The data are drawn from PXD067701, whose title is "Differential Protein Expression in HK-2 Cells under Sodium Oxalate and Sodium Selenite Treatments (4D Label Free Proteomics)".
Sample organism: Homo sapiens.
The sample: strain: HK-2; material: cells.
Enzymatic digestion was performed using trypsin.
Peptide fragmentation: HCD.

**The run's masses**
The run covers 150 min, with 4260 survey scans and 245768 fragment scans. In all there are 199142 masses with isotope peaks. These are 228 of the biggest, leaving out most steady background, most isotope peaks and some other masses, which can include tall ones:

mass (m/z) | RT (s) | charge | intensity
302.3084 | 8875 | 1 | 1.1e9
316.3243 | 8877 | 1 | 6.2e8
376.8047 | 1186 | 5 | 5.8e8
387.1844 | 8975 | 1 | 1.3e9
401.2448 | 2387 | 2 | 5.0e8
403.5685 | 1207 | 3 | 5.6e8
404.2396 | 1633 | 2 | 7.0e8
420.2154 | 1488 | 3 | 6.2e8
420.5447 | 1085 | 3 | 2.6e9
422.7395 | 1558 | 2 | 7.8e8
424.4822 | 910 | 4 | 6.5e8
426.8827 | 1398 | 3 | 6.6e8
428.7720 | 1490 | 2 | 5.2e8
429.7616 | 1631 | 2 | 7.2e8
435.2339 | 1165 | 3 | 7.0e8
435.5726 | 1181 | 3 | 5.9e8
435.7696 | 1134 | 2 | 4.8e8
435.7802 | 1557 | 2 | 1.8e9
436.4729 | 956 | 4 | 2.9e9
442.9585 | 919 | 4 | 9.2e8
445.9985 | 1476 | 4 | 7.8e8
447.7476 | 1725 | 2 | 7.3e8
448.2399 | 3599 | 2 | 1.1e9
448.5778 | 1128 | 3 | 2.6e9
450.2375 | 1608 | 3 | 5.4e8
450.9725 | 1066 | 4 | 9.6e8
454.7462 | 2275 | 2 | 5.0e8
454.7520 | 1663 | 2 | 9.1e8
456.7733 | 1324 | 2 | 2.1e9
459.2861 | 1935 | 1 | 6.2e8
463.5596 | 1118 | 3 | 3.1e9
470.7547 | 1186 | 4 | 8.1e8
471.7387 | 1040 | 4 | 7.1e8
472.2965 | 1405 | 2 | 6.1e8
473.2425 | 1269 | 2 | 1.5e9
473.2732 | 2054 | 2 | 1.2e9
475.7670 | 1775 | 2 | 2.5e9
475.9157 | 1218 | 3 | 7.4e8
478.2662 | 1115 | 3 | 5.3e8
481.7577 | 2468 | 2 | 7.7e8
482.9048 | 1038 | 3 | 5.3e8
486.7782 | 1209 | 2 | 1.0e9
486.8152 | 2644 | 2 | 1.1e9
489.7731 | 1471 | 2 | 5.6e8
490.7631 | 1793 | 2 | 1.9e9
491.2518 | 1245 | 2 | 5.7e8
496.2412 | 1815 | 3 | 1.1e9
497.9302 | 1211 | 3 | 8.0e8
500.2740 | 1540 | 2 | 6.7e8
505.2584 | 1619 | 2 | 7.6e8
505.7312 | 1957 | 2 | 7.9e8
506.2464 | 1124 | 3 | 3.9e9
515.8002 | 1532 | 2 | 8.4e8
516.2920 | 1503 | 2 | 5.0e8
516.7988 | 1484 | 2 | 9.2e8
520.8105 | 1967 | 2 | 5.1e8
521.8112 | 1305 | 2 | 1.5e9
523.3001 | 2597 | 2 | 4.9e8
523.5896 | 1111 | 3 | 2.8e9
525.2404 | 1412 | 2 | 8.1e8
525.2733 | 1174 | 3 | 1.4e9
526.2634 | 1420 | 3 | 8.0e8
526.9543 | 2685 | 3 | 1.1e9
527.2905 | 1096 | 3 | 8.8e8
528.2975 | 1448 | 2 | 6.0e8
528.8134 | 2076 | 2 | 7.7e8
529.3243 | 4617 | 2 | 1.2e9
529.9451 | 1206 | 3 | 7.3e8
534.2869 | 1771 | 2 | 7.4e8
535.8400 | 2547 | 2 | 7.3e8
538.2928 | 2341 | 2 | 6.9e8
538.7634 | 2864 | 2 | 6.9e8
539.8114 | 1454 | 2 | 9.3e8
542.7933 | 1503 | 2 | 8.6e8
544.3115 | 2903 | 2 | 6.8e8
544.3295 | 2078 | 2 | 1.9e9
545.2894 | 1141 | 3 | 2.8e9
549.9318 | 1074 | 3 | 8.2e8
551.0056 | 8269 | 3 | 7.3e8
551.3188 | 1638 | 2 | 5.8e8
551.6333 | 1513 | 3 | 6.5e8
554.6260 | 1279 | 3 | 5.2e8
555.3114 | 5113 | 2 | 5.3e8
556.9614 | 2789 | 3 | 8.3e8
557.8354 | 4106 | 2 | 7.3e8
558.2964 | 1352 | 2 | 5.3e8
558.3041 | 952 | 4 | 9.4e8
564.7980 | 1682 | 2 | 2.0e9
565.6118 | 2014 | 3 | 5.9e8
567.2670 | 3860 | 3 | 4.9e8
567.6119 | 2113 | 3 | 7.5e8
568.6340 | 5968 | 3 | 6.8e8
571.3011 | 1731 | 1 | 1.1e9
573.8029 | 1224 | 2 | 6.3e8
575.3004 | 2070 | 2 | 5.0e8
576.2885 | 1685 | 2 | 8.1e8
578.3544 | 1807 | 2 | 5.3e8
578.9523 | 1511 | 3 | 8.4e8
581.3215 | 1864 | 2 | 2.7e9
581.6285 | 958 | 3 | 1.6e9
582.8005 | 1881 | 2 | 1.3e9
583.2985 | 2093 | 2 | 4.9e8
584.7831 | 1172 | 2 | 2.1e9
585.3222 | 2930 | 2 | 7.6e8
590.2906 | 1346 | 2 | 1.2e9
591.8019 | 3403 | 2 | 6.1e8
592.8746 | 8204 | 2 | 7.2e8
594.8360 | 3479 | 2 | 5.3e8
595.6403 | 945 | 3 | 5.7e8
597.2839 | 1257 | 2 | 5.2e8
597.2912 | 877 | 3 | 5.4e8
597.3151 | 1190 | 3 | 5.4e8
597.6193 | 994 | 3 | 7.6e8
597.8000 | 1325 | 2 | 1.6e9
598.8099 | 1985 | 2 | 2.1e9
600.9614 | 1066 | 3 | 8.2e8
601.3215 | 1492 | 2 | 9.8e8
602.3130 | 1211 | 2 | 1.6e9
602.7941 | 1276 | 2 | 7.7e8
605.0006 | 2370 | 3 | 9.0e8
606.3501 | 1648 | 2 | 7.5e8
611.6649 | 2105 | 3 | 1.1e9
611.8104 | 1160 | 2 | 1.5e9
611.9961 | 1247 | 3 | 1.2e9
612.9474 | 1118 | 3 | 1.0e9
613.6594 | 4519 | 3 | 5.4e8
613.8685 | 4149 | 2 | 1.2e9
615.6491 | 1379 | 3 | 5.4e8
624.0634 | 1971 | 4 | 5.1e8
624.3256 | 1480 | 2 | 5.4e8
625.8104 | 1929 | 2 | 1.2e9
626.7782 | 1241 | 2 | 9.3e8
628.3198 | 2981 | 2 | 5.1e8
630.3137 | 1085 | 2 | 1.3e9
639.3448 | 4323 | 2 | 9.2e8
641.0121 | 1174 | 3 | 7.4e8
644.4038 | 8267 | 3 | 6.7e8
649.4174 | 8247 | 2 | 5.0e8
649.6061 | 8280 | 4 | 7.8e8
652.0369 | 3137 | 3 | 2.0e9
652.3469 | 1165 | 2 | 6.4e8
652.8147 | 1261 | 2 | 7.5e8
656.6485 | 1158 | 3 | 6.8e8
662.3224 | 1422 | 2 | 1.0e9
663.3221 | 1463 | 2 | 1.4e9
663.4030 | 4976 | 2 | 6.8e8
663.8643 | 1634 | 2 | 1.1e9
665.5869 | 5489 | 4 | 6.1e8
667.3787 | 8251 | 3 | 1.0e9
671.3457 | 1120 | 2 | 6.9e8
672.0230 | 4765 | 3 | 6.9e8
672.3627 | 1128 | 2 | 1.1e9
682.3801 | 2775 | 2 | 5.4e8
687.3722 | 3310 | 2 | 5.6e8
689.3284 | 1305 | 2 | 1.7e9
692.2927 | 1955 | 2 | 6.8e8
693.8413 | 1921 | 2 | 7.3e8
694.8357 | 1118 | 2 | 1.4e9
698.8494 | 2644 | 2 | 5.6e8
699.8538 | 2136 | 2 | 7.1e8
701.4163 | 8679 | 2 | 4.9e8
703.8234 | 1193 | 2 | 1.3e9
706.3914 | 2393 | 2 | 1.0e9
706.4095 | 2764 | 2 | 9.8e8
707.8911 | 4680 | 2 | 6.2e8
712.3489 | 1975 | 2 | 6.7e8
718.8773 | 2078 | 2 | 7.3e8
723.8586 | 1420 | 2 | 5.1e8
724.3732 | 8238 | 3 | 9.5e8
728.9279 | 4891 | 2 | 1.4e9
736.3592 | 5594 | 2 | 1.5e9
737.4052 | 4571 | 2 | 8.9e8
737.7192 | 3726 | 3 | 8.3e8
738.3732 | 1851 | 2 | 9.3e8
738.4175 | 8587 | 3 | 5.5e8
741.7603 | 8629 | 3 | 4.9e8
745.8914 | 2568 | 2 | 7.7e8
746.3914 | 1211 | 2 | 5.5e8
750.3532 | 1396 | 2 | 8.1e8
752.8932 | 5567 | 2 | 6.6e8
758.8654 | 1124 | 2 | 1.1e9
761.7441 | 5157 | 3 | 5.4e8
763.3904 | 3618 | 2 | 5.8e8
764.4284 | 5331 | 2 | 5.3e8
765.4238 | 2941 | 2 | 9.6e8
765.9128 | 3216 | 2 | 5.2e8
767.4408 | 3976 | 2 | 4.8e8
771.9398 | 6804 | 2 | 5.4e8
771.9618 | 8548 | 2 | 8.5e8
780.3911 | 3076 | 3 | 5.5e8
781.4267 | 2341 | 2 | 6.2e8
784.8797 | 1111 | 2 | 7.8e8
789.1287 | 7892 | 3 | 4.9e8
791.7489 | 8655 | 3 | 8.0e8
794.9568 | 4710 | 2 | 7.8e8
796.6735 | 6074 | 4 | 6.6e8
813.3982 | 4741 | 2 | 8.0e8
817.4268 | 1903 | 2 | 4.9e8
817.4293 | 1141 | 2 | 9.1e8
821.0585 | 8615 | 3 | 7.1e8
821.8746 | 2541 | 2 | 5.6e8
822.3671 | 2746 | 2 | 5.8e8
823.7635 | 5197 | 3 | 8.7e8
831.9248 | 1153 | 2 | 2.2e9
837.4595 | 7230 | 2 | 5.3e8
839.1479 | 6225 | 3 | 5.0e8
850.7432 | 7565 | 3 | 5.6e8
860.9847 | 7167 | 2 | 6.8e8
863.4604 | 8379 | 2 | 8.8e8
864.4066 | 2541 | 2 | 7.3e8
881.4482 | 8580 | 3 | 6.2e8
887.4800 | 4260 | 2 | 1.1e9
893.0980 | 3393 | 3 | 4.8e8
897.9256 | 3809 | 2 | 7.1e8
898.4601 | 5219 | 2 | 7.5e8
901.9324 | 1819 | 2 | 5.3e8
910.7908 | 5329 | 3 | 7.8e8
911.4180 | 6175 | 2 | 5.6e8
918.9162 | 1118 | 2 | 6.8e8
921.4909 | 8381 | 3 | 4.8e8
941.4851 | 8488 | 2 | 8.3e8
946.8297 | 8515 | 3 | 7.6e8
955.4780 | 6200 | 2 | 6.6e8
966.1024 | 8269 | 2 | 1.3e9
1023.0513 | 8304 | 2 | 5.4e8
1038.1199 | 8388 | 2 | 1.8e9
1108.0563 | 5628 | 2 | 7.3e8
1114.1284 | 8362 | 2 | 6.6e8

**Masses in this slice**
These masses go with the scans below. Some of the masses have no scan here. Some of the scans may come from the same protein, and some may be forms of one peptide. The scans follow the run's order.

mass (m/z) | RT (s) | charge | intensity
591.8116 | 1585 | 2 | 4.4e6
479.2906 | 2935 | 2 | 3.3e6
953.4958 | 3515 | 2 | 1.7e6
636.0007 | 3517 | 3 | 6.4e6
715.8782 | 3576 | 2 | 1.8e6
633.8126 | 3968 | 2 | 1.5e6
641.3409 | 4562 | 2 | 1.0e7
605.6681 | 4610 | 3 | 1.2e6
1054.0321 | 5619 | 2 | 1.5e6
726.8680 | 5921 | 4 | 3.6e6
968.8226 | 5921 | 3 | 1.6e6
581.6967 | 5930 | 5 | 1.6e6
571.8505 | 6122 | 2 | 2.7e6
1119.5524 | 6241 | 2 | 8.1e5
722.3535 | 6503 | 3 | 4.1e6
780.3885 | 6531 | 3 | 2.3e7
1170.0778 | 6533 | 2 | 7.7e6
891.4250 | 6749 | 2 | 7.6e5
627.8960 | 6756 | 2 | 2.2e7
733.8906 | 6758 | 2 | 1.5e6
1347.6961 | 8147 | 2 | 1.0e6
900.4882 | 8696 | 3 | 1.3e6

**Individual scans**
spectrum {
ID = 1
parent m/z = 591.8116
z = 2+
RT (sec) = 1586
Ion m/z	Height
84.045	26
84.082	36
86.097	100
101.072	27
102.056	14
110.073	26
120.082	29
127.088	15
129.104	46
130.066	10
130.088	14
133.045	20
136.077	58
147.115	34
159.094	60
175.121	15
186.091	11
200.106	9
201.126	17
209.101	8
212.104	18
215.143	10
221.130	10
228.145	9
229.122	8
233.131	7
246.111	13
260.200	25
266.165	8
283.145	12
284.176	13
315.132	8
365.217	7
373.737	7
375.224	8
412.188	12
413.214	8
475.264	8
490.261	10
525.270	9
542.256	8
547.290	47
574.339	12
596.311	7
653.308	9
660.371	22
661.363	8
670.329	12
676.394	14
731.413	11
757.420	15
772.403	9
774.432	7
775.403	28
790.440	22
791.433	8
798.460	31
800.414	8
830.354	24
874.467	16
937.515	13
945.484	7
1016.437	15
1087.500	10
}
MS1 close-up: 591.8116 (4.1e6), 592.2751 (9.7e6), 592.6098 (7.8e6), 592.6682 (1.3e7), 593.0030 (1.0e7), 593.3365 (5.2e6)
Rank 1: SGTFNTTVDIK
Probability correct: 99%
Source protein: Dynamin-like GTPase OPA1, mitochondrial (OPA1, O60313)
Matched peaks:
84.08	K-NH3 immonium
86.10	L/I immonium
120.08	F immonium
129.10	y1-H2O
130.09	y1-NH3
147.12	y1
246.11	b3
260.20	y2
375.22	y3
676.39	y6
790.44	y7
937.52	y8

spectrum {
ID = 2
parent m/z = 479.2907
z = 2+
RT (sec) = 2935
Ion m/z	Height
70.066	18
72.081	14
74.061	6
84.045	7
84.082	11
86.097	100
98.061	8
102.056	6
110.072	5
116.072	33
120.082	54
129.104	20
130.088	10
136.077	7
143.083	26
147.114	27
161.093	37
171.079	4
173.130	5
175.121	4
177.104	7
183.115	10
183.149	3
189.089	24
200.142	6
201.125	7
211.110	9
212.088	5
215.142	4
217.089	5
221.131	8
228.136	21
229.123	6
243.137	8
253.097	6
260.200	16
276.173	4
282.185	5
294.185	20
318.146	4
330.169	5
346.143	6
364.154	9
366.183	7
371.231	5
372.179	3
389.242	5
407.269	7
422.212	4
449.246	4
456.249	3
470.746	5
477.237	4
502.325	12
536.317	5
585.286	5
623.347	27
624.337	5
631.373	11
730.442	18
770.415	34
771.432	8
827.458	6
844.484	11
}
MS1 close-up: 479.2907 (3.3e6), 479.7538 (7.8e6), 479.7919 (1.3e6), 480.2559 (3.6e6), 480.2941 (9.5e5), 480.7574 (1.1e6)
Rank 1: LNVELELK
Probability correct: 99%
Source protein: T-complex protein 1 subunit eta (CCT7, Q99832)
Matched peaks:
72.08	V immonium
84.05	E-H2O immonium
84.08	K-NH3 immonium
86.10	L/I immonium
102.06	E immonium
129.10	y1-H2O
130.09	y1-NH3
147.11	y1
200.14	a2
211.11	b2-NH3
228.14	b2
260.20	y2
371.23	y3-H2O
372.18	int ELE
389.24	y3
456.25	b4
502.33	y4
631.37	y5
730.44	y6
827.46	y7-NH3
844.48	y7

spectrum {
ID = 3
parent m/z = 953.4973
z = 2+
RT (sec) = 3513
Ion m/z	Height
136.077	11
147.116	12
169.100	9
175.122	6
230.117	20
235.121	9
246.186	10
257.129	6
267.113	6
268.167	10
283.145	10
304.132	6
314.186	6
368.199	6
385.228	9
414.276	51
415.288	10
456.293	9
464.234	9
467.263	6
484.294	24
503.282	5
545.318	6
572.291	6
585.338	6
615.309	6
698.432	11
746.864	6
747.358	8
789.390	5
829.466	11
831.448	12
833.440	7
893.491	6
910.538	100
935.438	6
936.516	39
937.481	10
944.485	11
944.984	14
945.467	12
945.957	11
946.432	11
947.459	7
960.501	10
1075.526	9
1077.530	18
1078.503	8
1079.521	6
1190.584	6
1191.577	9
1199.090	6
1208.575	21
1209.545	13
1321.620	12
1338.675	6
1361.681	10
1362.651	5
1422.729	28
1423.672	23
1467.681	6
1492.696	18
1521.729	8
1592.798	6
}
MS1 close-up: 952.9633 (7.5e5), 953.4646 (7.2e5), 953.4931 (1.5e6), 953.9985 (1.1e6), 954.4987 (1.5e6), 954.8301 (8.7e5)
Rank 1: KGQAVTLMMDATNMPAVK
Probability correct: 99%
Source protein: Squalene synthase (FDFT1, P37268)
Matched peaks:
147.12	y1
169.10	b2-NH3
246.19	y2
257.13	int GQA
268.17	int PAV
314.19	b3
368.20	b4-NH3
385.23	b4
414.28	y4
467.26	b5-NH3
484.29	b5
545.32	y5
585.34	b6
615.31	b12-H2O++
698.43	b7
746.86	b14++
829.47	b8
831.45	y8
944.49	parent-H2O++
944.98	parent-NH3++
960.50	b9
1075.53	b10
1077.53	y10
1208.58	y11
1321.62	y12
1361.68	b13
1492.70	b14
1521.73	y14
1592.80	y15

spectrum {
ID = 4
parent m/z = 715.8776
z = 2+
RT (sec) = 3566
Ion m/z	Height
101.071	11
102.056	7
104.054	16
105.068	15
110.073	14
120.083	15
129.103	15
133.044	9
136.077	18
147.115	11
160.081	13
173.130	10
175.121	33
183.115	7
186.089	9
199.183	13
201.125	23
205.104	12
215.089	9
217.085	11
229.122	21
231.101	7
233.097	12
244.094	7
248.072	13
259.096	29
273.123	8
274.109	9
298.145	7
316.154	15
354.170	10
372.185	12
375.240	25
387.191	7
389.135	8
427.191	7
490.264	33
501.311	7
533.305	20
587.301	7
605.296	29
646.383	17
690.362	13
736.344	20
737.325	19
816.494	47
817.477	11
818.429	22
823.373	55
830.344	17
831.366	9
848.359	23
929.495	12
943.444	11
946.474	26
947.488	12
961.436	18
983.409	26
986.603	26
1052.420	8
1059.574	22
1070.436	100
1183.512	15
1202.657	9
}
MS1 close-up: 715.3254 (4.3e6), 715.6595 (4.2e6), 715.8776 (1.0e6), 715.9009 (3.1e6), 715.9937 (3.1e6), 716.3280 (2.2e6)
Rank 1: EEILQQSLWER
Probability correct: 99%
Source protein: Dynamin-like GTPase OPA1, mitochondrial (OPA1, O60313)
Matched peaks:
101.07	Q immonium
102.06	a1
175.12	y1
231.10	a2
259.10	b2
354.17	b3-H2O
372.19	b3
690.36	y5
818.43	y6
946.47	y7
1059.57	y8

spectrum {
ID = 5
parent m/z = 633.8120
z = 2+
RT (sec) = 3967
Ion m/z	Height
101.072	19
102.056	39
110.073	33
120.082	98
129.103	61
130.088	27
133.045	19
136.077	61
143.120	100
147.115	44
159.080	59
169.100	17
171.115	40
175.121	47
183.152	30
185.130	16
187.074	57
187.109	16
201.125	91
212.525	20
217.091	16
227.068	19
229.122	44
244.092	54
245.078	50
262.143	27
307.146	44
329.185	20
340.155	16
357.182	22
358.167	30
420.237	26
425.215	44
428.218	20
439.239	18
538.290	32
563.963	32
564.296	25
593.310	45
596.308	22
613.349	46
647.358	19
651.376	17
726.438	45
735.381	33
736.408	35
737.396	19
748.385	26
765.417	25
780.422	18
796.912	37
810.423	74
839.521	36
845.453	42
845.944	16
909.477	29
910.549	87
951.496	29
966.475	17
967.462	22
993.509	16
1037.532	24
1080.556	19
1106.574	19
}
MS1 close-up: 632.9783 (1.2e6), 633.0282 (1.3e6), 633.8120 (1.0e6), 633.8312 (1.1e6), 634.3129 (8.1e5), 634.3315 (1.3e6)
Rank 1: DAEWNILYDK
Probability correct: 99%
Source protein: T-complex protein 1 subunit eta (CCT7, Q99832)
Matched peaks:
102.06	E immonium
129.10	y1-H2O
130.09	y1-NH3
136.08	Y immonium
147.12	y1
159.08	a2
187.07	b2
262.14	y2
425.22	y3
538.29	y4
651.38	y5
748.39	y6-NH3
765.42	y6
951.50	y7
1080.56	y8

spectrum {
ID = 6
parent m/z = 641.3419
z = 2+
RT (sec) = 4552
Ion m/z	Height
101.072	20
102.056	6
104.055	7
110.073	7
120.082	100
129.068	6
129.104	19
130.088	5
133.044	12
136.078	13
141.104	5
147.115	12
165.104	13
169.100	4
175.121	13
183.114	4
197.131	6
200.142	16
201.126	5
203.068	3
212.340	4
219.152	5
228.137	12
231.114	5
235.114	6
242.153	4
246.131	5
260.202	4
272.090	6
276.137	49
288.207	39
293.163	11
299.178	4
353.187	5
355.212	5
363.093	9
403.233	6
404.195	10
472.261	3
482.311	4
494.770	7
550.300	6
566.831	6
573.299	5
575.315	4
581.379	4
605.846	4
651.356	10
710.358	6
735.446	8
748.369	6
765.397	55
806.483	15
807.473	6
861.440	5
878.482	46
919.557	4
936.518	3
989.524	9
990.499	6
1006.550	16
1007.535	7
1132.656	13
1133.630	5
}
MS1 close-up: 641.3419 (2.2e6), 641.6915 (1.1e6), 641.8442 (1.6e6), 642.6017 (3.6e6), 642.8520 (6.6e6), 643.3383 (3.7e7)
Rank 1: GAFQINTFDLR
Probability correct: 99%
Source protein: Lysosome-associated membrane glycoprotein 2 (LAMP2, P13473)
Matched peaks:
101.07	a2
120.08	F immonium
129.07	b2
175.12	y1
200.14	int IN-CO
228.14	int IN
242.15	int QI
276.14	b3
288.21	y2
403.23	y3
404.20	b4
494.77	y8-H2O++
550.30	y4
651.36	y5
748.37	y6-NH3
765.40	y6
861.44	b8-H2O
878.48	y7
989.52	y8-NH3
1006.55	y8

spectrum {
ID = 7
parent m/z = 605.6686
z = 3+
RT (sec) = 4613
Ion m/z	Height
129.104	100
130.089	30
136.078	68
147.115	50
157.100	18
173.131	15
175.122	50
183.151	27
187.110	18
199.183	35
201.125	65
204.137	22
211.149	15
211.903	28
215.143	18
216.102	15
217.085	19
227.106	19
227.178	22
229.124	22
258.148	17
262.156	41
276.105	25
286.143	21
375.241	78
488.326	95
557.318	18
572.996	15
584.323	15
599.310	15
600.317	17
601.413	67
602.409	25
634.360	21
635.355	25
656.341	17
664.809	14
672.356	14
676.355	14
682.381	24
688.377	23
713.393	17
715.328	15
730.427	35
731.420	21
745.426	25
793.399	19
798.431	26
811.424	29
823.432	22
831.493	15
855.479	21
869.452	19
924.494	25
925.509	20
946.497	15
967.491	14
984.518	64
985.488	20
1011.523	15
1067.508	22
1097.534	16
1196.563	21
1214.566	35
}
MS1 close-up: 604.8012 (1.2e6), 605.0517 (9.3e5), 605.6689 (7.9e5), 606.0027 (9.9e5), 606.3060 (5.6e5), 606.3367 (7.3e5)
Rank 1: GVILHDYADTELLLSR
Probability correct: 99%
Source protein: [F-actin]-monooxygenase MICAL3 (MICAL3, Q7RTP6)
Matched peaks:
129.10	a2
136.08	Y immonium
157.10	b2
175.12	y1
262.16	y2
375.24	y3
488.33	y4
601.41	y5
635.36	b6
798.43	b7
831.49	y7
869.45	b8
1067.51	b10-H2O
1196.56	b11-H2O
1214.57	b11

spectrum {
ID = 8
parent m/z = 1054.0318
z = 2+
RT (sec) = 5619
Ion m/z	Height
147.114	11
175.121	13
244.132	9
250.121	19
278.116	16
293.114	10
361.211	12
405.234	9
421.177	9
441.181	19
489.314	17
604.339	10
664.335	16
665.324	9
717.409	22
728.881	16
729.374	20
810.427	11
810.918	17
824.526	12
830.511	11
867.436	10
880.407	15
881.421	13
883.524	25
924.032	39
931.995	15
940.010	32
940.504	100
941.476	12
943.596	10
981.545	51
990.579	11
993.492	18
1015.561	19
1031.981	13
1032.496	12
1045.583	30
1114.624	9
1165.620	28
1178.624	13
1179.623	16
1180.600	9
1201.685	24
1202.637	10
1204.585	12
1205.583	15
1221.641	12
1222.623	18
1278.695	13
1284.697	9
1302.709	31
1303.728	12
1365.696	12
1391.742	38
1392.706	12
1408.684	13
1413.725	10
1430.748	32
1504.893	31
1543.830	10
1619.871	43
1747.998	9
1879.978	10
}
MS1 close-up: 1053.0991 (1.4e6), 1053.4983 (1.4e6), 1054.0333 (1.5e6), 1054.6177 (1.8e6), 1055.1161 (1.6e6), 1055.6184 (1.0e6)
Rank 1: MAC(+57.02)GGSIQTSVNALSADVLGR
Probability correct: 90%
Source protein: T-complex protein 1 subunit eta (CCT7, Q99832)
Matched peaks:
175.12	y1
1015.56	y10
1114.62	y11
1284.70	y13-H2O
1302.71	y13
1413.73	y14-NH3
1430.75	y14
1543.83	y15

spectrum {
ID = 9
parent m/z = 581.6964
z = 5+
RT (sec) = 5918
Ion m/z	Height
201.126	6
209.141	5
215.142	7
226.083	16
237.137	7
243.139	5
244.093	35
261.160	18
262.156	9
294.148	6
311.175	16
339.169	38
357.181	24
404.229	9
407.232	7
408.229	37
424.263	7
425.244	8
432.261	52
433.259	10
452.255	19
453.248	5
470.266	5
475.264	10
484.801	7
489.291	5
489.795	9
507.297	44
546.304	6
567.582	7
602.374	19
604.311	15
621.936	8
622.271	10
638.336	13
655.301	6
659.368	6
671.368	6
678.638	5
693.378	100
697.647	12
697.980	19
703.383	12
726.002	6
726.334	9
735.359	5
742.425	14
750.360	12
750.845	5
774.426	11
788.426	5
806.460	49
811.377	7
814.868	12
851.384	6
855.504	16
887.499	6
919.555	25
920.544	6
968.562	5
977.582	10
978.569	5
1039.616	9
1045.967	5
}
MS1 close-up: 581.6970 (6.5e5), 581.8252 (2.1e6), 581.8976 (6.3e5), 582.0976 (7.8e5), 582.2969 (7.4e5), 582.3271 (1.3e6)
Rank 1: HVTSEQEWDKYC(+57.02)HYVAGLVGIGLSR
Probability correct: 90%
Source protein: Squalene synthase (FDFT1, P37268)
Matched peaks:
209.14	a2
237.14	b2
262.16	y2
432.26	y4
567.58	b13+++
602.37	y6
621.94	b14+++
622.27	b14+++ iso1
678.64	b16+++
697.65	b17+++
697.98	b17+++ iso1
1045.97	b17++

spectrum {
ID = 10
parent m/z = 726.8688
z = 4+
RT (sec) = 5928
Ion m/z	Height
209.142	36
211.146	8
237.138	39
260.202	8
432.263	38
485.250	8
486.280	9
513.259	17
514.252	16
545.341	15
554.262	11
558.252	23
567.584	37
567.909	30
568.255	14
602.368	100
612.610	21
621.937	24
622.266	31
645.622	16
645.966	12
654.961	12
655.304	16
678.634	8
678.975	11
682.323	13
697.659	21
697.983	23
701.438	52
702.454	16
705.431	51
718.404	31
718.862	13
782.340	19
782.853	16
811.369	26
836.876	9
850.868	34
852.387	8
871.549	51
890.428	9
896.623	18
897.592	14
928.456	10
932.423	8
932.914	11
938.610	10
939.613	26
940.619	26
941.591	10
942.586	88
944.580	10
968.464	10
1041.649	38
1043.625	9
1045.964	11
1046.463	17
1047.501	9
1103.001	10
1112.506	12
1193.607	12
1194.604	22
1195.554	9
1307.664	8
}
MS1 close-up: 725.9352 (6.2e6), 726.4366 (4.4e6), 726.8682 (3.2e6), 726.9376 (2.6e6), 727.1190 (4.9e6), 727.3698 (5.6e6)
The same neutral mass as scan 9, at another charge and at about the same time. Recurring here: that scan's b2, b13+++, b14+++, b16+++, b17++, y4 and y6.
Rank 1: HVTSEQEWDKYC(+57.02)HYVAGLVGIGLSR
Probability correct: 99%
Source protein: Squalene synthase (FDFT1, P37268)
Matched peaks:
209.14	a2
237.14	b2
432.26	y4
545.34	y5
554.26	b5
567.58	b13+++
602.37	y6
621.94	b14+++
622.27	b14+++ iso1
654.96	b15+++
678.63	b16+++
678.98	b16+++ iso1
682.32	b6
701.44	y7
782.34	b12++
811.37	b7
850.87	b13++
871.55	y9
942.59	y10
1041.65	y11
1045.96	b17++
1046.46	b17++ iso1

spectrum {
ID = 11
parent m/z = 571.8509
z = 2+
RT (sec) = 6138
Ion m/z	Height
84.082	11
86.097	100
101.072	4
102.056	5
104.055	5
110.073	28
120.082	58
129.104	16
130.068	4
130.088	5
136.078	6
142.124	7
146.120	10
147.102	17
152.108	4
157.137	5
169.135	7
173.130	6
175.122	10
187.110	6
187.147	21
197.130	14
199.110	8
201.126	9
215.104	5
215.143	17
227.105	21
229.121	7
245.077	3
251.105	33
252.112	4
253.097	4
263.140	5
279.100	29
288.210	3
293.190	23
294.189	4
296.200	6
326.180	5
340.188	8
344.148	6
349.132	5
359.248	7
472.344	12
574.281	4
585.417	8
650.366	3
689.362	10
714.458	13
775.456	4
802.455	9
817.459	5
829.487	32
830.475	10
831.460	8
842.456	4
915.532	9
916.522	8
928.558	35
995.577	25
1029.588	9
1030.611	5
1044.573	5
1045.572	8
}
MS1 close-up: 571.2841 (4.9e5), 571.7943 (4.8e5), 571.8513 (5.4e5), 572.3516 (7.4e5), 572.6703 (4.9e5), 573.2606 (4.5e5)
Rank 1: LTVDELLAIR
Probability correct: 99%
Source protein: Lysosome-associated membrane glycoprotein 2 (LAMP2, P13473)
Matched peaks:
86.10	L/I immonium
102.06	E immonium
175.12	y1
187.15	a2
197.13	b2-H2O
215.14	b2
288.21	y2
296.20	b3-H2O
344.15	int VDE
359.25	y3
585.42	y5
714.46	y6
829.49	y7
928.56	y8

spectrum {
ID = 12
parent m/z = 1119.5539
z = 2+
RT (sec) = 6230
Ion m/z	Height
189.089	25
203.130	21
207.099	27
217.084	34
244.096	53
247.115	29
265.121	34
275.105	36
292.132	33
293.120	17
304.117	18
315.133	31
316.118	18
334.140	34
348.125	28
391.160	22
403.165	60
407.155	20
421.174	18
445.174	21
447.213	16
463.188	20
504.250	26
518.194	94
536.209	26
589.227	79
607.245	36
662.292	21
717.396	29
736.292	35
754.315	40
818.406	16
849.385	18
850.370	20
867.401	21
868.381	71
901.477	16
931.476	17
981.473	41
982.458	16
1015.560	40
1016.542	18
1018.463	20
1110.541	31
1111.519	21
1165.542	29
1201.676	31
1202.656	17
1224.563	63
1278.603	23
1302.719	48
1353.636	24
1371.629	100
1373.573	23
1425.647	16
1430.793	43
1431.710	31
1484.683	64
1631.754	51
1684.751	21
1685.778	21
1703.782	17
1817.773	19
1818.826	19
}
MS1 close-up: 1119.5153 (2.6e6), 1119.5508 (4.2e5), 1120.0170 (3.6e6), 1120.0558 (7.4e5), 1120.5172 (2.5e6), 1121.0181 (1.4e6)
Rank 1: MMAC(+57.02)GGSIQTSVNALSADVLGR
Probability correct: 60%
Source protein: T-complex protein 1 subunit eta (CCT7, Q99832), if the peptide is right
Matched peaks:
316.12	b3-H2O
717.40	y7
1015.56	y10
1110.54	parent-H2O++
1201.68	y12
1302.72	y13

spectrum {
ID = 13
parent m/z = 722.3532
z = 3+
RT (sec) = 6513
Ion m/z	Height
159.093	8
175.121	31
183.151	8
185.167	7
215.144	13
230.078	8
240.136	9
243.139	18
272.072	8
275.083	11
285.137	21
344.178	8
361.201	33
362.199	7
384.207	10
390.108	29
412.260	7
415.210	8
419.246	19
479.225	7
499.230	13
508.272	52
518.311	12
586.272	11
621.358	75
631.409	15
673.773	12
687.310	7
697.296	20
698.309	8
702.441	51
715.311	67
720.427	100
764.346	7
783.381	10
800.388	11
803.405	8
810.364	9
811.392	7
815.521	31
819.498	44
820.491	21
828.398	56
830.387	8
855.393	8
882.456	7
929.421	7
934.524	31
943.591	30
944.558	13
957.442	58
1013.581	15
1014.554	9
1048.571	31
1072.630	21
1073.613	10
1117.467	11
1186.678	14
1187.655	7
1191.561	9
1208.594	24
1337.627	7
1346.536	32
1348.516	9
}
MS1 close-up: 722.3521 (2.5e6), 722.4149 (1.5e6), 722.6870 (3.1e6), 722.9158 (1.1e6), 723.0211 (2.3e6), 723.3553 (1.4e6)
Rank 1: HFVDSELEC(+57.02)NDVVLFWR
Probability correct: 99%
Source protein: Dynamin-like GTPase OPA1, mitochondrial (OPA1, O60313)
Matched peaks:
159.09	W immonium
175.12	y1
230.08	int ND
243.14	int EL
275.08	int C(+57.02)N
285.14	b2
344.18	y2-NH3
361.20	y2
384.21	b3
479.23	b8++
499.23	b4
508.27	y3
586.27	b5
621.36	y4
673.77	b11++
697.30	b6-H2O
715.31	b6
720.43	y5
819.50	y6
828.40	b7
934.52	y7
957.44	b8
1048.57	y8
1117.47	b9
1191.56	y9-NH3
1208.59	y9
1337.63	y10
1346.54	b11

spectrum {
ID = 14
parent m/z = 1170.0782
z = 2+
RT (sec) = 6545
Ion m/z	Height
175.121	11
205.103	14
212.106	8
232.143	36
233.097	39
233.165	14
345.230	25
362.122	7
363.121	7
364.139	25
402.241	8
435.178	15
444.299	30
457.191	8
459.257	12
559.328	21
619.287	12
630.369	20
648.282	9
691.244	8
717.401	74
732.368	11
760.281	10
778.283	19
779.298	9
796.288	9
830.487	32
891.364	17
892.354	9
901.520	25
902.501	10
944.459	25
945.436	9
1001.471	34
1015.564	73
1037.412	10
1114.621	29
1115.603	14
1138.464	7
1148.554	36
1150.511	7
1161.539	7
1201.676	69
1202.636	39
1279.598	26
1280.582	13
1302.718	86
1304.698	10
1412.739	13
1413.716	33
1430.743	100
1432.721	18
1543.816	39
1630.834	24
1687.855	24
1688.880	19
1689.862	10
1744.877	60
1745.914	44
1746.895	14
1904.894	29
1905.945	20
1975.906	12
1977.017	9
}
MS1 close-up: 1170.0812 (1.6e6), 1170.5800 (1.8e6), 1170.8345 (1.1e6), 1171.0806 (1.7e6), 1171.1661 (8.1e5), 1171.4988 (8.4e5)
Against scan 8, this peptide measures about 232.09 Da heavier. Shared peaks include scan 8's y1, y10, y11, y13 and y14.
Rank 1: TMMAC(+57.02)GGSIQTSVNALSADVLGR
Probability correct: 99%
Source protein: T-complex protein 1 subunit eta (CCT7, Q99832)
Matched peaks:
175.12	y1
205.10	a2
232.14	y2
233.10	b2
345.23	y3
363.12	int MAC(+57.02)
364.14	b3
435.18	b4
444.30	y4
559.33	y5
630.37	y6
691.24	b7-H2O
717.40	y7
778.28	b8-H2O
796.29	b8
830.49	y8
891.36	b9-H2O
901.52	y9
944.46	y19-NH3++
1015.56	y10
1037.41	b10
1114.62	y11
1138.46	b11
1161.54	parent-NH3++
1201.68	y12
1302.72	y13
1412.74	y14-H2O
1413.72	y14-NH3
1430.74	y14

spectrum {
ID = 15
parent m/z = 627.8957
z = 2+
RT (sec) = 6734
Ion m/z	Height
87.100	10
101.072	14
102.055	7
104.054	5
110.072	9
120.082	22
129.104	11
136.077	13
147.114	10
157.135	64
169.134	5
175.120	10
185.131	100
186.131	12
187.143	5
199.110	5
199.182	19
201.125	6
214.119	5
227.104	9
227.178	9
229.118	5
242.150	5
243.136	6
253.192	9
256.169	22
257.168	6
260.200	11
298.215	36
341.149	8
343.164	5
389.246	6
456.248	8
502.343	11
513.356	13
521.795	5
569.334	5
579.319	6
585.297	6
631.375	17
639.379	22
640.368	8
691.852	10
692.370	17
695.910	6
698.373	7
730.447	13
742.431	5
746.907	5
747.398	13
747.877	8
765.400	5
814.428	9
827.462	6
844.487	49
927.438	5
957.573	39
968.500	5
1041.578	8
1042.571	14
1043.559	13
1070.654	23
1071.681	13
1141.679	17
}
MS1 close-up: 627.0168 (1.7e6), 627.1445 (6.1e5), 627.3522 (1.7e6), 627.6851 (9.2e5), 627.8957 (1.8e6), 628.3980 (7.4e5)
Relative to scan 2, the neutral mass is about 297.21 Da heavier. Recurring here: that scan's y1, y2, y3, y5, y6 and y7.
Rank 1: IALLNVELELK
Probability correct: 99%
Source protein: T-complex protein 1 subunit eta (CCT7, Q99832)
Matched peaks:
102.06	E immonium
129.10	y1-H2O
147.11	y1
157.14	a2
185.13	b2
199.18	int LL-CO
214.12	int NV
227.18	int LL
243.14	int EL
260.20	y2
298.22	b3
343.16	int NVE
389.25	y3
456.25	int LNVE
631.38	y5
730.45	y6
827.46	y7-NH3
844.49	y7
957.57	y8
1070.65	y9
1141.68	y10

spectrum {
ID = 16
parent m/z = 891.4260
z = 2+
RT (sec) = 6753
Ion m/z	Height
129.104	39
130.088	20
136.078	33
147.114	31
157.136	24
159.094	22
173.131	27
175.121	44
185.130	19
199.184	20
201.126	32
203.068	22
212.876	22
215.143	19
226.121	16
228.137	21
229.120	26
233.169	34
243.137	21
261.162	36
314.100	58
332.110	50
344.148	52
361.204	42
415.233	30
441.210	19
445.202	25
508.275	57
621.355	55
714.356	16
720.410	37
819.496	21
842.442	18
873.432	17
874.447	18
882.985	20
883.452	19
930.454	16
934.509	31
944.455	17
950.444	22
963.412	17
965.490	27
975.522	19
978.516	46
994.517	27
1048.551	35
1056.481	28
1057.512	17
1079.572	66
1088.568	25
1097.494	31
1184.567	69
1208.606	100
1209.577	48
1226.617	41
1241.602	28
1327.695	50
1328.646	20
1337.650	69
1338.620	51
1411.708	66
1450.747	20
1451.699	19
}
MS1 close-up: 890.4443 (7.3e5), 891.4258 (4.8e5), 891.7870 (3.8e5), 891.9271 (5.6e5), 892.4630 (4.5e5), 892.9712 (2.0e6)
Compared with scan 13, this peptide measures about 383.20 Da lighter. The peaks in common include that scan's y3, y4, y5, y6, y7, y8, y9 and y10. Shifted by that mass: that scan's b5 to 203.07 (b2 here), b6 to 332.11 (b3 here), b7 to 445.20 (b4 here).
Rank 1: DSELEC(+57.02)NDVVLFWR
Probability correct: 99%
Source protein: Dynamin-like GTPase OPA1, mitochondrial (OPA1, O60313)
Matched peaks:
159.09	W immonium
175.12	y1
203.07	b2
314.10	b3-H2O
332.11	b3
361.20	y2
445.20	b4
508.28	y3
621.36	y4
720.41	y5
819.50	y6
934.51	y7
1048.55	y8
1208.61	y9
1337.65	y10
1450.75	y11

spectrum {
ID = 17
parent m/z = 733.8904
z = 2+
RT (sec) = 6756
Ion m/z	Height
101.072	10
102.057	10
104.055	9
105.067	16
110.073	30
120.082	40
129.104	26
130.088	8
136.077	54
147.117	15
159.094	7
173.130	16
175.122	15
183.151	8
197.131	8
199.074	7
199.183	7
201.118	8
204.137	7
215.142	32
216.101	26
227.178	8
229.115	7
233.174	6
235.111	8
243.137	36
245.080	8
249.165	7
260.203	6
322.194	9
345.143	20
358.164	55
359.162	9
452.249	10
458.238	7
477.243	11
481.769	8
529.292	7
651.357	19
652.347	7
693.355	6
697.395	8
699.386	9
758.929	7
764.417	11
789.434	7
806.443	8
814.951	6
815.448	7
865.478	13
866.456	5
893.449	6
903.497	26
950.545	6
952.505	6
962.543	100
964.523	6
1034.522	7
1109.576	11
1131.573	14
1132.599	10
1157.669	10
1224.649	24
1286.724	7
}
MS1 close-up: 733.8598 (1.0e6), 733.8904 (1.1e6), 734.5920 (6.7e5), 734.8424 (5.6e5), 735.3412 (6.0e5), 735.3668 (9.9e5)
Rank 1: LEDFPTISLEFR
Probability correct: 99%
Source protein: Squalene synthase (FDFT1, P37268)
Matched peaks:
102.06	E immonium
120.08	F immonium
175.12	y1
215.14	a2
243.14	b2
322.19	y2
358.16	b3
477.24	int SLEF
481.77	y8++
651.36	y5
764.42	y6
865.48	y7
962.54	y8
1224.65	y10

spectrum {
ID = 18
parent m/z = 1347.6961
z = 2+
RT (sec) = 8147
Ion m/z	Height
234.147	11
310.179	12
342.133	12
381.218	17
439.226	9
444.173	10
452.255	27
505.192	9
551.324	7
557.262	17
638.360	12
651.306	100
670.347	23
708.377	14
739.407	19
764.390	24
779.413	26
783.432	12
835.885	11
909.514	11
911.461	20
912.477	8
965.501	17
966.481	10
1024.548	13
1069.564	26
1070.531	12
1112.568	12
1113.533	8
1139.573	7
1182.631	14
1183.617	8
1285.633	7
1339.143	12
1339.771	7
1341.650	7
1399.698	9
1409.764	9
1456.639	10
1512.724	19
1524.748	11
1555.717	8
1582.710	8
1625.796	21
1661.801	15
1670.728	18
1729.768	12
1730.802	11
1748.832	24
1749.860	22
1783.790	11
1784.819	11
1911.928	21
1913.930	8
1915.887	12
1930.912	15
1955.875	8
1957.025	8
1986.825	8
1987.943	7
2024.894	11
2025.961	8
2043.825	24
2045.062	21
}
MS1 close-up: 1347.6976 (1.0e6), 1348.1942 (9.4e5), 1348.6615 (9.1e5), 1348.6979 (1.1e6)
Rank 1: ADQELLLYSHDNIIC(+57.02)GITSVAFSK
Probability correct: 99%
Source protein: Guanine nucleotide-binding protein subunit beta-4 (GNB4, Q9HAV0)
Matched peaks:
234.15	y2
381.22	y3
444.17	b4
452.26	y4
551.32	y5
557.26	b5
638.36	y6
670.35	b6
739.41	y7
783.43	b7
909.51	y9
1069.56	y19++
1113.53	b20-NH3++
1182.63	y11
1285.63	b11
1409.76	y13
1512.72	b13
1911.93	y17

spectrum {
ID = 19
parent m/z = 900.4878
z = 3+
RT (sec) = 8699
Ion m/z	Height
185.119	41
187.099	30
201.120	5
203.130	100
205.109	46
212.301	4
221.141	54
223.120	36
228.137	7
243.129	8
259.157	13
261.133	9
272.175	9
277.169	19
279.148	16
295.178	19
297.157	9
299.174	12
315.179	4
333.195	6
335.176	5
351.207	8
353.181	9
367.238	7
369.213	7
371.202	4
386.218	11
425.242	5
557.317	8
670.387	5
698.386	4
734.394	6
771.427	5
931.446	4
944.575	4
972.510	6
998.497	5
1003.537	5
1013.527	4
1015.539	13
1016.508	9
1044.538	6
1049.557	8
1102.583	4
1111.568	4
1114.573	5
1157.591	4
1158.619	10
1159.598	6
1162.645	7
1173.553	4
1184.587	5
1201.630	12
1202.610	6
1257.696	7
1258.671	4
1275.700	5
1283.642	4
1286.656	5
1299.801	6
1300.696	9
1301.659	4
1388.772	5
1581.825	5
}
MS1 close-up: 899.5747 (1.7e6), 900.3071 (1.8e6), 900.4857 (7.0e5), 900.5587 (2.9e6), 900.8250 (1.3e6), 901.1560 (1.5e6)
Rank 1: INALTAASEAAC(+57.02)LIVSVDETIK(+43.01)NPR
Probability correct: 90%
Source protein: T-complex protein 1 subunit eta (CCT7, Q99832)
Matched peaks:
228.14	b2
272.18	y2
299.17	b3
386.22	y3
557.32	y4
670.39	y5
698.39	y12-H2O++
998.50	y8-NH3
1013.53	b11
1015.54	y8
1049.56	y19-H2O++
1114.57	y9
1157.59	b22++
1173.55	b12
1184.59	y10-NH3
1201.63	y10
1283.64	y11-NH3
1286.66	b13
1300.70	y11

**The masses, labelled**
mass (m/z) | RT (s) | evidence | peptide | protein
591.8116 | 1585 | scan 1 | SGTFNTTVDIK | OPA1
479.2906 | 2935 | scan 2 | LNVELELK | CCT7
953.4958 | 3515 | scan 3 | KGQAVTLMMDATNMPAVK | FDFT1
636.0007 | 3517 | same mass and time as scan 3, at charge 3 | KGQAVTLMMDATNMPAVK | FDFT1
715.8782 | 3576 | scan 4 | EEILQQSLWER | OPA1
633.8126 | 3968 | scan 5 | DAEWNILYDK | CCT7
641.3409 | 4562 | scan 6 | GAFQINTFDLR | LAMP2
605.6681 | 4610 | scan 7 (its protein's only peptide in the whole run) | GVILHDYADTELLLSR | MICAL3 (rests on one peptide)
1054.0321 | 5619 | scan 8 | MAC(+57.02)GGSIQTSVNALSADVLGR | CCT7
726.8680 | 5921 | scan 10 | HVTSEQEWDKYC(+57.02)HYVAGLVGIGLSR | FDFT1
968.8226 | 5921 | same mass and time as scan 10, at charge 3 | HVTSEQEWDKYC(+57.02)HYVAGLVGIGLSR | FDFT1
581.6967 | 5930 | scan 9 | HVTSEQEWDKYC(+57.02)HYVAGLVGIGLSR | FDFT1
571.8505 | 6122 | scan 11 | LTVDELLAIR | LAMP2
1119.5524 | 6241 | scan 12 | MMAC(+57.02)GGSIQTSVNALSADVLGR (uncertain) | CCT7, if the peptide is right
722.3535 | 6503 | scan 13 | HFVDSELEC(+57.02)NDVVLFWR | OPA1
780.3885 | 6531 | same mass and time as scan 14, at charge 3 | TMMAC(+57.02)GGSIQTSVNALSADVLGR | CCT7
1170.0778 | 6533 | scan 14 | TMMAC(+57.02)GGSIQTSVNALSADVLGR | CCT7
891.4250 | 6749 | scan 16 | DSELEC(+57.02)NDVVLFWR | OPA1
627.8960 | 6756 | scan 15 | IALLNVELELK | CCT7
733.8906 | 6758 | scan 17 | LEDFPTISLEFR | FDFT1
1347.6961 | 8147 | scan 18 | ADQELLLYSHDNIIC(+57.02)GITSVAFSK | GNB4
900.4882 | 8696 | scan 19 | INALTAASEAAC(+57.02)LIVSVDETIK(+43.01)NPR | CCT7

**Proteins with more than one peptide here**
- Scans 1, 4, 13 and 16: 4 peptides of Dynamin-like GTPase OPA1, mitochondrial (OPA1, O60313). These scans cover residues 617-627, 646-656 and 866-882 of its 960 residues.
- Scans 2, 5, 8, 14, 15 and 19: 6 peptides of T-complex protein 1 subunit eta (CCT7, Q99832). These scans cover residues 237-247, 268-277, 322-344 and 500-524 of its 543 residues. Scan 12 may belong here too.
- Scans 3, 9, 10 and 17: 3 peptides of Squalene synthase (FDFT1, P37268). These scans cover residues 122-133, 161-185 and 318-335 of its 417 residues.
- Scans 6 and 11: 2 peptides of Lysosome-associated membrane glycoprotein 2 (LAMP2, P13473). These scans cover residues 135-144 and 341-351 of its 410 residues.